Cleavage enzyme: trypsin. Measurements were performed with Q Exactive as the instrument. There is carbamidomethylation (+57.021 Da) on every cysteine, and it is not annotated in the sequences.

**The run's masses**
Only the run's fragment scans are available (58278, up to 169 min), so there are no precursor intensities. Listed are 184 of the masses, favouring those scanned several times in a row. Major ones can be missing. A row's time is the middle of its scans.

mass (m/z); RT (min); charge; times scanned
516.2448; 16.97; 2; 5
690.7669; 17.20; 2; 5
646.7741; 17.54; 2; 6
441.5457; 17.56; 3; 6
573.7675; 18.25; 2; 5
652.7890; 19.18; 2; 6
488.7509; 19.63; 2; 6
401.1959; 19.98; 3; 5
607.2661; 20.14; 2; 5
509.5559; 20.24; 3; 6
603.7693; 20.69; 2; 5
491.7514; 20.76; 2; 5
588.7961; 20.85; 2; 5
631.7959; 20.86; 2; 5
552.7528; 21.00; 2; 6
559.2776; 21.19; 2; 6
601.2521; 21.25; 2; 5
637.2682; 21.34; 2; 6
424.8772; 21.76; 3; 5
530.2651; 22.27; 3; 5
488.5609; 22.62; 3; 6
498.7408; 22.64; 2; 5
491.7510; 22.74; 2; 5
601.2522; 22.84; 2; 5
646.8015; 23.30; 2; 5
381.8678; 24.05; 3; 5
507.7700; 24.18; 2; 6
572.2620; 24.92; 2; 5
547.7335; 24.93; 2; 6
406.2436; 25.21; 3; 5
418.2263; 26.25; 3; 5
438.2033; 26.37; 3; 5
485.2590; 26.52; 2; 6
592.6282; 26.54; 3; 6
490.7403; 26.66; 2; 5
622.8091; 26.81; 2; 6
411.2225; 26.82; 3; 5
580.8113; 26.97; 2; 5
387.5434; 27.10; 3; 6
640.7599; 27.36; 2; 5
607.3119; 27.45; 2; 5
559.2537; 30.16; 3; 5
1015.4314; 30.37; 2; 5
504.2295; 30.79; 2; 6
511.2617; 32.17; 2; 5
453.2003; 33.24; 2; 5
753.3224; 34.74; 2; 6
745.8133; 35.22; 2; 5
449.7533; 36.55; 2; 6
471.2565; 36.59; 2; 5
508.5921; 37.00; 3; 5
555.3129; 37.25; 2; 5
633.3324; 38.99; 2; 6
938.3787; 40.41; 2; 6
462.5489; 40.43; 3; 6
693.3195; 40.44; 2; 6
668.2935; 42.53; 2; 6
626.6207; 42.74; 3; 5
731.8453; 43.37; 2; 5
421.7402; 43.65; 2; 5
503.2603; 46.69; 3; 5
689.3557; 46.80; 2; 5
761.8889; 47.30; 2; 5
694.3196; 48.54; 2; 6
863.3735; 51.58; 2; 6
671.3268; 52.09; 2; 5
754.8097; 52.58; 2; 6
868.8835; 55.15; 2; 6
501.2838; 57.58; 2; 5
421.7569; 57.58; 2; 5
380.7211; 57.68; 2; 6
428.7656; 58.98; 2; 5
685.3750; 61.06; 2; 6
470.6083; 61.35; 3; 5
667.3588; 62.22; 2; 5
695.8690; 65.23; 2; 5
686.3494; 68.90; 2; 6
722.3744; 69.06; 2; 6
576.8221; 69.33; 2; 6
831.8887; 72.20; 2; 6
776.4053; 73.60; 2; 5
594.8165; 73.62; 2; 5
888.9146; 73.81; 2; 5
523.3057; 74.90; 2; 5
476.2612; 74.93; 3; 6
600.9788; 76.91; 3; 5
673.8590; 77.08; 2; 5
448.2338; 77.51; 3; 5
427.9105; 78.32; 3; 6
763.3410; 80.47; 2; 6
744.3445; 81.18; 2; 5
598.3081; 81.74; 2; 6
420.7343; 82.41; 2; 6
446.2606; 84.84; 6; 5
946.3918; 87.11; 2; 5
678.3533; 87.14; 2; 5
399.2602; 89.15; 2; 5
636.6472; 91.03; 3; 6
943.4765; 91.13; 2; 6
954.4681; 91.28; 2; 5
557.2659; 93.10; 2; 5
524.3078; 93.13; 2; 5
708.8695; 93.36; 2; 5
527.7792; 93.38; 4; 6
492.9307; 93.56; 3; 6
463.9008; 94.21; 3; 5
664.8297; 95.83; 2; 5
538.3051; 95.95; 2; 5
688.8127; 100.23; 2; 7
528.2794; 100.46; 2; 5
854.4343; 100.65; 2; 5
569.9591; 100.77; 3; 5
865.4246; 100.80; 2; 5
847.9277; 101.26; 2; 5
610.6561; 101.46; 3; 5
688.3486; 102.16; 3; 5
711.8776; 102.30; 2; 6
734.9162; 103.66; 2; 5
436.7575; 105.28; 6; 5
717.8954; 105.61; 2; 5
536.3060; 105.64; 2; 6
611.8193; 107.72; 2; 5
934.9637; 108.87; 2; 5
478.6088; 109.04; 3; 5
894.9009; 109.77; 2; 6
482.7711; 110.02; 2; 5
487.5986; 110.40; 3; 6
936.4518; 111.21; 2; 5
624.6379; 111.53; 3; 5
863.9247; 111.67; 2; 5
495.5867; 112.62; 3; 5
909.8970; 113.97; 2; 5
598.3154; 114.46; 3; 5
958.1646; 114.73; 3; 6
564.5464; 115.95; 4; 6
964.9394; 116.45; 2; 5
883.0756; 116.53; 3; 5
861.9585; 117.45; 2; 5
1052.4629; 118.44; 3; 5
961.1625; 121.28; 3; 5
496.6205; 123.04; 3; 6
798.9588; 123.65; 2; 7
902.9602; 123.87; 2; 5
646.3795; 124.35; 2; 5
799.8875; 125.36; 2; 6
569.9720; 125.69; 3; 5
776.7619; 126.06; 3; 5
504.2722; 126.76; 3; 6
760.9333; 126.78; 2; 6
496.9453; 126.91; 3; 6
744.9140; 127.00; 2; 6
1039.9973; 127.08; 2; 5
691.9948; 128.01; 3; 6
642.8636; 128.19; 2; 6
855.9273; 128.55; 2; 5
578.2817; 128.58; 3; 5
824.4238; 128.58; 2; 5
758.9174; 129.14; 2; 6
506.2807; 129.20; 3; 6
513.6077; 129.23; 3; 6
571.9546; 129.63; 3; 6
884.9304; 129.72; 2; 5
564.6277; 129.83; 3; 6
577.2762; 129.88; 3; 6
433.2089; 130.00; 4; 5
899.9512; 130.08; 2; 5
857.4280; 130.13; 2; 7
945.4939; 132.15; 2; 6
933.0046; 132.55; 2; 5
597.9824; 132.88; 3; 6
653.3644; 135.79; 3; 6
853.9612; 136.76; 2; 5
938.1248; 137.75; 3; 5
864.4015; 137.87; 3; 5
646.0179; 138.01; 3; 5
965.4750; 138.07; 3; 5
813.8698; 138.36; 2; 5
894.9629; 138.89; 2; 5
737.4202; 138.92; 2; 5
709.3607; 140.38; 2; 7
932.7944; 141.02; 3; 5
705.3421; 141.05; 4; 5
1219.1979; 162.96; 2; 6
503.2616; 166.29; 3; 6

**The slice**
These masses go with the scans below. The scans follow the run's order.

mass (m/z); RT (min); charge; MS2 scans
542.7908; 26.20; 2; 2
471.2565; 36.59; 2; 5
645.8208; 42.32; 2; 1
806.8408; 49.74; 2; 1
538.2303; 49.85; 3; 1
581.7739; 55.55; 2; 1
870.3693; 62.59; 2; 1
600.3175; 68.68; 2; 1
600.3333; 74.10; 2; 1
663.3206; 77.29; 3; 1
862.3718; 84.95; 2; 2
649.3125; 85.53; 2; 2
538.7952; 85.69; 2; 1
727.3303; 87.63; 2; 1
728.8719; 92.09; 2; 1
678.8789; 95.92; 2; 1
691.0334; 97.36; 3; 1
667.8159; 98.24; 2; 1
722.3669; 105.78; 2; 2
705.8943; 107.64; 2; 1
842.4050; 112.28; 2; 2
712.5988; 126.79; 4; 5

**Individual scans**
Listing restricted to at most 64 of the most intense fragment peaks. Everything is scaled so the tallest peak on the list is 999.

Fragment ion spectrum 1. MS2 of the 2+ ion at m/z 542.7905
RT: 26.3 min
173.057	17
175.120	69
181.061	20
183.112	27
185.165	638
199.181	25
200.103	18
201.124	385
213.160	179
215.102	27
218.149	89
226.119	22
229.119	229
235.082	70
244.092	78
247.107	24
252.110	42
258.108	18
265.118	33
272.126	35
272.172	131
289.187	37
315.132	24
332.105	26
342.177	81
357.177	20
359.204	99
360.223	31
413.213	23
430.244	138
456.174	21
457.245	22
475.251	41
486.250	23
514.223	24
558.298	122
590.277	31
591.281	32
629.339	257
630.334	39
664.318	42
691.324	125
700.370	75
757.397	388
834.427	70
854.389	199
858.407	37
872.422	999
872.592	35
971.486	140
Peak identities:
872.422: y9
185.165: a2
757.397: y8
629.339: y6
213.160: b2
971.486: y10
430.244: y4
558.298: y5
359.204: y3
342.177: y3-17
244.092: int DGA
700.370: y7
175.120: y1
272.126: int VDG
215.102: int VD
315.132: int DGAA
486.250: y10^2
413.213: y4-17
200.103: int AQ
173.057: int DG
Candidate peptides:
- IVDGAAQAPSR [very strong]

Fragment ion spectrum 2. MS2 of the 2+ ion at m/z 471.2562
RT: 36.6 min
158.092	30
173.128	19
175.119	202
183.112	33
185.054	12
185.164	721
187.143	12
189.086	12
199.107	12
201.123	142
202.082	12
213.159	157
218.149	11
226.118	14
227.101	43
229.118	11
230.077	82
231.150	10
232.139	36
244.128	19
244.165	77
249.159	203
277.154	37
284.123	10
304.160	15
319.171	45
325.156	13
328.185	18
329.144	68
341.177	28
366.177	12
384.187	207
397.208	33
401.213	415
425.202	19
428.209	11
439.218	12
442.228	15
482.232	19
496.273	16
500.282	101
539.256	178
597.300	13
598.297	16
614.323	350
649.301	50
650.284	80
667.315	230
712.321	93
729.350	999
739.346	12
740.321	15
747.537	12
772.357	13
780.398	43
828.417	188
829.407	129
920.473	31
Peak identities:
729.350: y6
185.164: a2
401.213: y3
614.323: y5
384.187: y3-17
175.119: y1
828.417: y7
213.159: b2
500.282: y4
712.321: y6-17
230.077: int DN
329.144: int VDN
227.101: int PE
158.092: y1-17
425.202: b4-17
328.185: b3
442.228: b4
304.160: y2
597.300: y5-17
199.107: int PE-28
202.082: int DN-28
Candidate peptides:
- LVDNVPER [very strong]

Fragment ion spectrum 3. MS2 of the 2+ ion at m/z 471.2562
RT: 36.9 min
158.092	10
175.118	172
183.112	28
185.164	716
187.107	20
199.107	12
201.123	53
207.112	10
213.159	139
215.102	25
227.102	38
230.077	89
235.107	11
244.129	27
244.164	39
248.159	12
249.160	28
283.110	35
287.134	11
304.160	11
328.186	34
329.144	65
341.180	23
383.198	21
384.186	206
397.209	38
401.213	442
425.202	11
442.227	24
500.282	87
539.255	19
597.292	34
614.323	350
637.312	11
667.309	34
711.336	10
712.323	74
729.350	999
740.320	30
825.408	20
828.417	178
The same precursor as scan 2 and at about the same time. Shared peaks include scan 2's b4, y1, y2, y3, y4, y5, y6 and y7.
Peak identities:
729.350: y6
185.164: a2
401.213: y3
614.323: y5
384.186: y3-17
828.417: y7
175.118: y1
213.159: b2
230.077: int DN
500.282: y4
712.323: y6-17
329.144: int VDN
227.102: int PE
328.186: b3
597.292: y5-17
215.102: int VD
442.227: b4
187.107: int VD-28
199.107: int PE-28
425.202: b4-17
287.134: y2-17
304.160: y2
711.336: y6-18
158.092: y1-17
Candidate peptides:
- LVDNVPER [very strong]

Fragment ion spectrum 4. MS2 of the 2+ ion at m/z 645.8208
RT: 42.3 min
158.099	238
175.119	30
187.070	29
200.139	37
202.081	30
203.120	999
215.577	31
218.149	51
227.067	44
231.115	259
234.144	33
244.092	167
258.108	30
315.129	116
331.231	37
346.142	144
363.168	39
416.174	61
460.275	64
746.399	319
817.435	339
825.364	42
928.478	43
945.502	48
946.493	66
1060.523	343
Peak identities:
203.120: a2
1060.523: y10
817.435: y8
746.399: y7
231.115: b2
244.092: int DQ
346.142: b3
315.129: int DQA
460.275: y4
416.174: int DQAT
218.149: y2
945.502: y9
928.478: y9-17
200.139: y2-18
331.231: y3
258.108: int QE
Candidate peptides:
- MVDQATGQELAK [very strong]

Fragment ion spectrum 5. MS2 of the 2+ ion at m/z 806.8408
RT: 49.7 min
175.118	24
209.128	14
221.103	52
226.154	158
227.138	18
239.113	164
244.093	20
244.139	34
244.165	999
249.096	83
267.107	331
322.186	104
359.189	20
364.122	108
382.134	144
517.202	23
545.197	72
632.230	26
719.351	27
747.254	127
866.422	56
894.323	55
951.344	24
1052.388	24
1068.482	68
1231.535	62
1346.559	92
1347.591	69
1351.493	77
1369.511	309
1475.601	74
Peak identities:
244.165: y2
267.107: b2
1369.511: b12
239.113: a2
226.154: y2-18
382.134: b3
747.254: b6
364.122: b3-18
1346.559: y12
249.096: b2-18
1351.493: b12-18
1475.601: y13
545.197: b4
1068.482: y10
1231.535: y11
866.422: y8
894.323: b7
719.351: y7
632.230: b5
1052.388: b9
951.344: b8
517.202: a4
359.189: y3
227.138: y2-17
Candidate peptides:
- HEDYSDFGTTTDPK [very strong]

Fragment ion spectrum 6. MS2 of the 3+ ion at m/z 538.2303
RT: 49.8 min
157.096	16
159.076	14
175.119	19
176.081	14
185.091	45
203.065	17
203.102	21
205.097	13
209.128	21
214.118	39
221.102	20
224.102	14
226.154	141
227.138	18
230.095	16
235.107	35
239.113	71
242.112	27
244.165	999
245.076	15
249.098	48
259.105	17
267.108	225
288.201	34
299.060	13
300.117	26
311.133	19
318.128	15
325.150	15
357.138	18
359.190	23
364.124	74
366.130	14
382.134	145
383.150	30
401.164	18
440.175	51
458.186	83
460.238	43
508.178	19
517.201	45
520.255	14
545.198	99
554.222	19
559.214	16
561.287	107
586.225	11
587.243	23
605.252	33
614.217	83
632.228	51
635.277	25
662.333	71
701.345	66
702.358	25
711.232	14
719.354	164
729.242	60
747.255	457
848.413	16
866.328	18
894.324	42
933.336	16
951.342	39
The same neutral mass as scan 5, in a different charge state and at about the same time. Recurring here: scan 5's b4, b5, b6, b7, b8, y2, y3 and y7.
Peak identities:
244.165: y2
747.255: b6
267.108: b2
719.354: y7
382.134: b3
226.154: y2-18
561.287: y5
545.198: b4
614.217: b5-18
364.124: b3-18
239.113: a2
662.333: y6
701.345: y7-18
729.242: b6-18
632.228: b5
249.098: b2-18
185.091: int TT-18
517.201: a4
460.238: y4
894.324: b7
951.342: b8
300.117: int TTD-18
359.190: y3
203.102: int TT
866.328: a7
227.138: y2-17
203.065: int SD
848.413: y8-18
933.336: b8-18
245.076: int ED
318.128: int TTD
159.076: int GT
366.130: int DYS
205.097: int FG
Candidate peptides:
- HEDYSDFGTTTDPK [very strong]

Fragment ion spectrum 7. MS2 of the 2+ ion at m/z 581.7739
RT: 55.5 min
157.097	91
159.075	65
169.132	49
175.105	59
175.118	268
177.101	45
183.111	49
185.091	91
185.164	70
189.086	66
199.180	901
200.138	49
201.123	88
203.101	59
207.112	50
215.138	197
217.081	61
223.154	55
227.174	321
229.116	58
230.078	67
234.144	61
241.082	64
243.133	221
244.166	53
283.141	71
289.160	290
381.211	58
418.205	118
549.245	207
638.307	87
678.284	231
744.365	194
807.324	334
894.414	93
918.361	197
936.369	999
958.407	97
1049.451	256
Peak identities:
936.369: y7
199.180: a2
807.324: y6
227.174: b2
289.160: y2
175.118: y1
1049.451: y8
678.284: y5
243.133: int LE
549.245: y4
918.361: y7-18
215.138: int LE-28
418.205: y3
Candidate peptides:
- LLEEEMENR [very strong]

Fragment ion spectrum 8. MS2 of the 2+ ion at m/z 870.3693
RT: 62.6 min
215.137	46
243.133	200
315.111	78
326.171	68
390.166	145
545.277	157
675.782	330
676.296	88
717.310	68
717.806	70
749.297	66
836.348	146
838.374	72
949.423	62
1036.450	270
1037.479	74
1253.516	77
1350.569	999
Peak identities:
1350.569: y12
675.782: y12^2
1036.450: y9
243.133: b2
545.277: y5
836.348: y7
390.166: b3
315.111: int PGC
1253.516: y11
326.171: b3-64
749.297: y13^2
949.423: y8
215.137: a2
Candidate peptides:
- IEM(ox)PGCSLCMGNQAR [very strong]

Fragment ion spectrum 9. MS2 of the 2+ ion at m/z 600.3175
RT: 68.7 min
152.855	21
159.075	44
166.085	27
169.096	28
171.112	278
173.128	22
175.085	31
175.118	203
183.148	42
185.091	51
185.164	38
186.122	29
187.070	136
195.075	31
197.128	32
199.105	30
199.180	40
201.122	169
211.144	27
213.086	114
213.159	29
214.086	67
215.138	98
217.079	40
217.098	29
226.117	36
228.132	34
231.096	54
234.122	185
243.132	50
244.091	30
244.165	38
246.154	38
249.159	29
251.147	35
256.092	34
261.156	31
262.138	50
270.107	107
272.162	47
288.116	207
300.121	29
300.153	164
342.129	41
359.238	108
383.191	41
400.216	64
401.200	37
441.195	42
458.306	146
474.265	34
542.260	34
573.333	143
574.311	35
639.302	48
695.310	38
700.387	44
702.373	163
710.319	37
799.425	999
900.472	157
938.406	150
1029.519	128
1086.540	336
Peak identities:
799.425: y7
1086.540: y10
171.112: b2
288.116: int GET
175.118: y1
300.153: b3
702.373: y6
900.472: y8
458.306: y4
573.333: y5
187.070: int GE
1029.519: y9
213.086: int ET-18
359.238: y3
270.107: int GET-18
400.216: y7^2
231.096: int ET
272.162: a3
159.075: int GE-28
441.195: int PEDV
342.129: int PED
383.191: b4-18
185.164: int VI-28
246.154: y2
401.200: b4
199.105: int TP
213.159: int VI
Candidate peptides:
- IGETPEDVIAR [very strong]

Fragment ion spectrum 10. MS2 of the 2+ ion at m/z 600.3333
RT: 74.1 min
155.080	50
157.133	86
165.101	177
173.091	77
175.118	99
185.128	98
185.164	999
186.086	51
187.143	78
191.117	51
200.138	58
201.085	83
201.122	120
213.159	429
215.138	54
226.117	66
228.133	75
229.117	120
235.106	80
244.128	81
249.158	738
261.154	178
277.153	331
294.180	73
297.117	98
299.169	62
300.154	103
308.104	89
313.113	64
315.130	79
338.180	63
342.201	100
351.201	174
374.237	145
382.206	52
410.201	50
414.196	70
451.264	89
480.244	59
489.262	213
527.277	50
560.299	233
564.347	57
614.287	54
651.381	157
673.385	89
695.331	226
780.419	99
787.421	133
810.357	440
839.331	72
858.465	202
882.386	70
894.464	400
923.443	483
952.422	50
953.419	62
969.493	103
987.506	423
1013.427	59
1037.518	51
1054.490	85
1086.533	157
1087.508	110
Peak identities: nothing assigned
Candidate peptides: none found

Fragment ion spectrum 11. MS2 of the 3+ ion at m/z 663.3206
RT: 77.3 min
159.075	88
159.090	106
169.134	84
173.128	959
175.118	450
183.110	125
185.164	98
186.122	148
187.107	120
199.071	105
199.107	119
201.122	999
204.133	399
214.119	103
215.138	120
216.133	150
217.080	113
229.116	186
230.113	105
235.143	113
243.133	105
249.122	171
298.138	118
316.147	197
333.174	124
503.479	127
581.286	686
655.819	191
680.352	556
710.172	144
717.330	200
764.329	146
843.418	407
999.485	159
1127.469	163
Peak identities:
201.122: b2
173.128: a2
581.286: y5
680.352: y6
843.418: y7
204.133: y2
316.147: b3
229.116: int VE
249.122: int TF
216.133: int SK
186.122: y2-18
183.110: b2-18
333.174: y3
187.107: y2-17
298.138: b3-18
217.080: int TD
199.071: int TD-18
Candidate peptides:
- VTDVESKDDGVYVTFEGK [strong]

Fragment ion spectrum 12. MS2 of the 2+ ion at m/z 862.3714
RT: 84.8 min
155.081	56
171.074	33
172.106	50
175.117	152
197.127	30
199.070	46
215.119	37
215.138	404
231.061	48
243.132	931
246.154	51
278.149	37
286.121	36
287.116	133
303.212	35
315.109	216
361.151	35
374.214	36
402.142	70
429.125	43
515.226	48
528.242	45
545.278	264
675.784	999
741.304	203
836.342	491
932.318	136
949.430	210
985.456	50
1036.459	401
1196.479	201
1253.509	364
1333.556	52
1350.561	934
Compared with scan 8, the neutral mass is about 16.00 Da lighter. Recurring here: that scan's b2, y5, y7, y8, y9, y11, y12 and y12^2. Moved by the same mass, divided by the ion's charge: that scan's y13^2 to 741.304.
Peak identities:
675.784: y12^2
1350.561: y12
243.132: b2
836.342: y7
215.138: a2
1036.459: y9
1253.509: y11
545.278: y5
315.109: int PGC
949.430: y8
741.304: y13^2
1196.479: y10
175.117: y1
402.142: int PGCS
155.081: int PG
246.154: y2
515.226: int PGCSL
528.242: b5
286.121: int MPG
374.214: y3
361.151: int CSL
Candidate peptides:
- IEMPGCSLCMGNQAR [very strong]

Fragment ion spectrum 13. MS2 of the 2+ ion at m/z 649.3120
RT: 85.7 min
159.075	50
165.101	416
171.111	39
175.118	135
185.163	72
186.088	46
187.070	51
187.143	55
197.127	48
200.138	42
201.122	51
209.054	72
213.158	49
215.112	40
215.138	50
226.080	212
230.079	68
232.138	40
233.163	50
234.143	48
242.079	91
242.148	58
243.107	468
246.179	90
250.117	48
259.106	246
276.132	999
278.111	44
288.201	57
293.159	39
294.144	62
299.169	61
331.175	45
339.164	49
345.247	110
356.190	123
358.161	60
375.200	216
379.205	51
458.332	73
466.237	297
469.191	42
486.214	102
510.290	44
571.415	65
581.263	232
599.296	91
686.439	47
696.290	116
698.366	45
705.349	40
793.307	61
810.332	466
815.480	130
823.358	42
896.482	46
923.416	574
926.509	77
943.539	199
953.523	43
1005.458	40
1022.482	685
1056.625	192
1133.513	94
Peak identities: nothing assigned
Candidate peptides: unidentified

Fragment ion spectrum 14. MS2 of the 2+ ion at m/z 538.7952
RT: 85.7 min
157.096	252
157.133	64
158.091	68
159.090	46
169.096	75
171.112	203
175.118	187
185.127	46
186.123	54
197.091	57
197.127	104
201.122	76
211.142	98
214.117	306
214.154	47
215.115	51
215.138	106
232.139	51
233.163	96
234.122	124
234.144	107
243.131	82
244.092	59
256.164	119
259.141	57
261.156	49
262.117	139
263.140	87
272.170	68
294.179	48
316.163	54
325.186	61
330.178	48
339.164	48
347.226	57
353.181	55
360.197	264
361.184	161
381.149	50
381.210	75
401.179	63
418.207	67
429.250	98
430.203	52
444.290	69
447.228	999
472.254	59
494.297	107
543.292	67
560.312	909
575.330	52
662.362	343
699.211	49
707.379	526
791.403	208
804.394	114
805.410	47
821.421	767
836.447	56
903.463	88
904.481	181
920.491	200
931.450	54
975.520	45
Peak identities:
447.228: y5
560.312: y6
821.421: y8
707.379: y7
214.117: int VN
360.197: y4
157.096: b2
920.491: y9
175.118: y1
361.184: int VNF
262.117: int NF
234.122: int NF-28
256.164: b3
804.394: y8-17
233.163: int FI-28
903.463: y9-17
201.122: int IS
158.091: y1-17
353.181: b4-17
186.123: int VN-28
430.203: y5-17
215.115: y2-17
232.139: y2
261.156: int FI
Candidate peptides:
- GVVNFISGAGR [very strong]

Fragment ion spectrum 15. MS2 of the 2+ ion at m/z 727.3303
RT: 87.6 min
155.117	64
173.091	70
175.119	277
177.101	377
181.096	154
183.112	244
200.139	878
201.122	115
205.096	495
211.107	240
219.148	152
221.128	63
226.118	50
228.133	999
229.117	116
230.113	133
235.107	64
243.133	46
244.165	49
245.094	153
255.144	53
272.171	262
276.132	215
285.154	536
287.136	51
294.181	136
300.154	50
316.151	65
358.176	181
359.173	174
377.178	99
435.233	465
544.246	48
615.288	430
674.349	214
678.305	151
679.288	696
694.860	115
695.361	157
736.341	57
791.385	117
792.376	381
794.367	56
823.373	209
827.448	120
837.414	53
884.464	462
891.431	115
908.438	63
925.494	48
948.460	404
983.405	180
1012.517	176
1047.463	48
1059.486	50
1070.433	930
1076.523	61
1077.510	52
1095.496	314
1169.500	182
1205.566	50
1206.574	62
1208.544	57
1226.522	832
Peak identities:
228.133: b2
1070.433: y8
200.139: a2
1226.522: y10
285.154: b3
435.233: y3
175.119: y1
272.171: y2
211.107: b2-17
823.373: y6
1169.500: y9
983.405: y7
736.341: y5
255.144: y2-17
Candidate peptides:
- NLGVSCSWDYPR [very strong]

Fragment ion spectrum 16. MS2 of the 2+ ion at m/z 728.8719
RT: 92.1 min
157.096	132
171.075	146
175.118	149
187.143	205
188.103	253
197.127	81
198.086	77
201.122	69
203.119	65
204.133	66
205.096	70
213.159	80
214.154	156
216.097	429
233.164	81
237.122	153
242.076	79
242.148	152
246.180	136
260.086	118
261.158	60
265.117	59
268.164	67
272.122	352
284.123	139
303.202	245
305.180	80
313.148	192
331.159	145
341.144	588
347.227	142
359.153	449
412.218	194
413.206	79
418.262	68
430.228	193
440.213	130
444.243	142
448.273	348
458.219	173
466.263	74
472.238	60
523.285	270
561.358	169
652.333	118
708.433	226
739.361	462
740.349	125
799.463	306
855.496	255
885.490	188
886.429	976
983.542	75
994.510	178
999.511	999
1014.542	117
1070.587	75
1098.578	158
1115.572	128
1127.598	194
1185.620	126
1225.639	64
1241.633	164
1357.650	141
Peak identities:
999.511: y9
886.429: y8
341.144: b4-18
739.361: y7
359.153: b4
272.122: b3
523.285: y5
303.202: y3
430.228: a5
458.219: b5
1098.578: y10
331.159: a4
1357.650: y13
246.180: y2
157.096: b2
440.213: b5-18
1185.620: y11
652.333: y6
260.086: int GDS
233.164: int IF-28
213.159: int VI
242.076: int GDS-18
466.263: y4
261.158: int IF
Candidate peptides:
- VGDSVIFSEGYGVK [very strong]

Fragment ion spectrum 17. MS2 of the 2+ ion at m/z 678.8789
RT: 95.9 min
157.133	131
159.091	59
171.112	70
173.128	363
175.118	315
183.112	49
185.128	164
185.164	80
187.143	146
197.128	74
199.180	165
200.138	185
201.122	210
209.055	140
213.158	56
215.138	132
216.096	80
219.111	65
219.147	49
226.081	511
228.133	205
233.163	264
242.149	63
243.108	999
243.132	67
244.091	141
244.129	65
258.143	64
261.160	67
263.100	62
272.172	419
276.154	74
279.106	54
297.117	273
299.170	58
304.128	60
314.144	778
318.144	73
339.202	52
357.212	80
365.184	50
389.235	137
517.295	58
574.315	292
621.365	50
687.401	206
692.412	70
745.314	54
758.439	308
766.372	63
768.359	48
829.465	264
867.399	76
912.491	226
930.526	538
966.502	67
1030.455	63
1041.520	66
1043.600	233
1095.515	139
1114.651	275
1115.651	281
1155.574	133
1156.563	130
Peak identities:
243.108: b2
314.144: b3
930.526: y9
226.081: b2-17
758.439: y7
574.315: y5
1115.651: y11 M+1
1114.651: y11
297.117: b3-17
829.465: y8
1043.600: y10
687.401: y6
185.128: int AL
187.143: int LT-28
389.235: y3
215.138: int LT
157.133: int AL-28
357.212: int ALTA
197.128: int LT-18
276.154: y2
171.112: int LG
243.132: int IE
244.129: int TAA
258.143: y2-18
242.149: int QI
299.170: int LGQ
517.295: y4
Candidate peptides:
- NQALTAALGQIEK [very strong]

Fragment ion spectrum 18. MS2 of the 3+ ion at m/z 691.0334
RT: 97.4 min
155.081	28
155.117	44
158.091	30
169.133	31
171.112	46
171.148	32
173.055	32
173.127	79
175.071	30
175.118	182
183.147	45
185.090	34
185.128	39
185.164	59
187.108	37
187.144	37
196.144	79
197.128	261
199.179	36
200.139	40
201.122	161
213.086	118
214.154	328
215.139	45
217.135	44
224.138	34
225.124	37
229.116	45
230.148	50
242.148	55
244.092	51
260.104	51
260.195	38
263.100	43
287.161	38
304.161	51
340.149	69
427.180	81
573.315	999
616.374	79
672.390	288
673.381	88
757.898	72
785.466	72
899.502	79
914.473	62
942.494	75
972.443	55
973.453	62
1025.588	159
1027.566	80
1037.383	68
Peak identities:
573.315: y5
214.154: a2
197.128: int VP
175.118: y1
201.122: int SI
427.180: b4-17
1027.566: y9
899.502: y8
173.127: int SI-28
785.466: y7
757.898: y13^2
340.149: b3-17
242.148: b2
230.148: int TK
229.116: int ID
287.161: y5^2
225.124: b2-17
224.138: b2-18
169.133: int VP-28
158.091: y1-17
Candidate peptides:
- QIDSIEETKQNIVPLMGR [strong]

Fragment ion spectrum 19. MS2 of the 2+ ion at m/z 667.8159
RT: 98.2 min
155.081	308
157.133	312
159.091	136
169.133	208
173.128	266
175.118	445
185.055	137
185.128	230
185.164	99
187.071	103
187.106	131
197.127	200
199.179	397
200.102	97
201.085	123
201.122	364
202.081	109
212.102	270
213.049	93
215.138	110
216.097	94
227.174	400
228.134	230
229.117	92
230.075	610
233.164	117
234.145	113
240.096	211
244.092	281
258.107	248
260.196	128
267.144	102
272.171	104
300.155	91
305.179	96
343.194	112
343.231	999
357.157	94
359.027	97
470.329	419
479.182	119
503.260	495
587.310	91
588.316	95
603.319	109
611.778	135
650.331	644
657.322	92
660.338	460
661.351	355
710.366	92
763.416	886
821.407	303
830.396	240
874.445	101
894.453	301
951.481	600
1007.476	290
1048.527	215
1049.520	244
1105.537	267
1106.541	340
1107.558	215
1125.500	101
Peak identities:
343.231: y3
763.416: y6
650.331: y5
230.075: b2
951.481: y8
503.260: y4
1106.541: y10 M+1
894.453: y7
212.102: int GPG
1105.537: y10
1048.527: y9
202.081: a2
357.157: int CPV
213.049: b2-17
Candidate peptides:
- DNGPGMLFCPVK [very strong]

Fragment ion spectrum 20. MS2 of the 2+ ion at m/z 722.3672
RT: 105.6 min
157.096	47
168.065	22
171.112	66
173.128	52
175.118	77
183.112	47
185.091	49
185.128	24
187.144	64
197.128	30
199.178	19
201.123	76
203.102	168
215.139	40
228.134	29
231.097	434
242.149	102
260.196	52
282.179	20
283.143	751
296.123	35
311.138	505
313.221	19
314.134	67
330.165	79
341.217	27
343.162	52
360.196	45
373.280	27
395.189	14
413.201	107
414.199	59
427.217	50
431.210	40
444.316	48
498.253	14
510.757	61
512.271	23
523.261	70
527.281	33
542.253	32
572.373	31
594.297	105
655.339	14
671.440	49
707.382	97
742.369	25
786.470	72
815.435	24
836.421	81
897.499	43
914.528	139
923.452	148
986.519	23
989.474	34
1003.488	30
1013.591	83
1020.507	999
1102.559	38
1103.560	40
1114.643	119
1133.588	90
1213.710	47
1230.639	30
Peak identities:
1020.507: y9
283.143: a2
311.138: b2
923.452: y8
594.297: y5
707.382: y6
1133.588: y10
836.421: y7
330.165: int SEL
175.118: y1
523.261: y4
314.134: int PSE
510.757: y9^2
427.217: int IPSE
185.091: int PS
157.096: int PS-28
360.196: y3
296.123: int PSE-18
1003.488: y9-17
185.128: int LA
498.253: int PSELA
Candidate peptides:
- FYIPSELAYGQR [very strong]

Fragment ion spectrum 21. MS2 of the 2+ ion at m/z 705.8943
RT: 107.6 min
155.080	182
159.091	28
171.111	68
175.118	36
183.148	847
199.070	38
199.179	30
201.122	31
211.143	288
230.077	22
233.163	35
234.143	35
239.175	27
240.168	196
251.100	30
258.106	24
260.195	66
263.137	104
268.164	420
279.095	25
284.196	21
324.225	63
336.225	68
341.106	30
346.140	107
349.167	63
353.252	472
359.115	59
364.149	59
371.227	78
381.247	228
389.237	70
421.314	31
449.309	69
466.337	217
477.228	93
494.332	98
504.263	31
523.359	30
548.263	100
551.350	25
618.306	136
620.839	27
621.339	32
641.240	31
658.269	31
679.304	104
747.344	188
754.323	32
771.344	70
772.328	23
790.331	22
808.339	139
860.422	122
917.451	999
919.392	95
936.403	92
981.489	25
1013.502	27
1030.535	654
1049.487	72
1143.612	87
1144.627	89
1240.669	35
Peak identities:
917.451: y9
1030.535: y10
353.252: a4
268.164: b3
381.247: b4
466.337: a5
240.168: a3
494.332: b5
1143.612: y11
171.111: b2
324.225: int LPL
175.118: y1
1240.669: y12
621.339: y12^2 M+1
620.839: y12^2
1013.502: y10-17
Candidate peptides:
- GLPLLAPMSEVAGR [weak]

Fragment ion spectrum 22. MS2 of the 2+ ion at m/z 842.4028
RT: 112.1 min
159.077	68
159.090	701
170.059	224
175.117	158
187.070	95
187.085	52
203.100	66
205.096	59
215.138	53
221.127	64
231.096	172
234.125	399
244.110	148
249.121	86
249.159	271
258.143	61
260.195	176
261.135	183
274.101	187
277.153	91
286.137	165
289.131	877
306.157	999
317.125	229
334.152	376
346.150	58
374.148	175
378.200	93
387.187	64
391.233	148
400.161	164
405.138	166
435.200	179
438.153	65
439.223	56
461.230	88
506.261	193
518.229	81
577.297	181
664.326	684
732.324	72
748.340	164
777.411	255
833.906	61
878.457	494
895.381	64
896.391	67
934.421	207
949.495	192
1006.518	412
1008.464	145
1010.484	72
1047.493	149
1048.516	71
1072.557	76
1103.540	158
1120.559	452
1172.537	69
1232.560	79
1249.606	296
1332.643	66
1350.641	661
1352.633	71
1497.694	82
Peak identities:
306.157: a2
159.090: imm. W
664.326: y6
1350.641: y13
878.457: y8
1120.559: y11
1006.518: y10
334.152: b2
1249.606: y12
777.411: y7
506.261: y4
949.495: y9
274.101: int SAD
577.297: y5
435.200: b3
260.195: y2
231.096: int TE
405.138: int SADM
1103.540: y11-17
391.233: y3
187.070: int AD
249.121: int FT
159.077: int SA
203.100: int TE-28
1332.643: y13-18
221.127: int FT-28
387.187: int ISAD
215.138: int TI
Candidate peptides:
- WFTENGATISADMIK [very strong]

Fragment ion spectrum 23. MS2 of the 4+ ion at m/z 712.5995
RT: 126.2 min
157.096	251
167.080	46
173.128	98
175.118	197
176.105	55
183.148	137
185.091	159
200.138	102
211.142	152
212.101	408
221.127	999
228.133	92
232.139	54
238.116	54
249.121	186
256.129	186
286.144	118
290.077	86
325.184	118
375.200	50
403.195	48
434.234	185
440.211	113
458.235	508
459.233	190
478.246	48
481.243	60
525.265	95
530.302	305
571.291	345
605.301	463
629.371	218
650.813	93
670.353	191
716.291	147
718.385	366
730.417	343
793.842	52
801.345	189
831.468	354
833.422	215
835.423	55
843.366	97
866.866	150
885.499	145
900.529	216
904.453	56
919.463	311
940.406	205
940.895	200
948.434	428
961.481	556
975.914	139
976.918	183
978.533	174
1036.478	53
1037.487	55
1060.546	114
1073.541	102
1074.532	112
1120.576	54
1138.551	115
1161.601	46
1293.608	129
Peak identities: nothing assigned
Candidate peptides: unknown

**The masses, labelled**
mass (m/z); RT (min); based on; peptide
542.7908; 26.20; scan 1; IVDGAAQAPSR
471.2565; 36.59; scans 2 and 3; LVDNVPER
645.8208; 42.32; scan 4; MVDQATGQELAK
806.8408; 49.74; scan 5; HEDYSDFGTTTDPK
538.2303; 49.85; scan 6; HEDYSDFGTTTDPK
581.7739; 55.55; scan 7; LLEEEMENR
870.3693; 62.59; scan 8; IEM(ox)PGCSLCMGNQAR
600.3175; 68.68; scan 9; IGETPEDVIAR
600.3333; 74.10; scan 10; unlabelled
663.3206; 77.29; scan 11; VTDVESKDDGVYVTFEGK
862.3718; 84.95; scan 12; IEMPGCSLCMGNQAR
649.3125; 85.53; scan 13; unlabelled
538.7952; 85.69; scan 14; GVVNFISGAGR
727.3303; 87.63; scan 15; NLGVSCSWDYPR
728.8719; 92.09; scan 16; VGDSVIFSEGYGVK
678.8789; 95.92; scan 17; NQALTAALGQIEK
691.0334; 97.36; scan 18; QIDSIEETKQNIVPLMGR
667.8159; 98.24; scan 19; DNGPGMLFCPVK
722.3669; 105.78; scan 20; FYIPSELAYGQR
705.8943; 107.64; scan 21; GLPLLAPMSEVAGR (uncertain)
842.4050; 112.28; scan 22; WFTENGATISADMIK
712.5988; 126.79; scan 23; unlabelled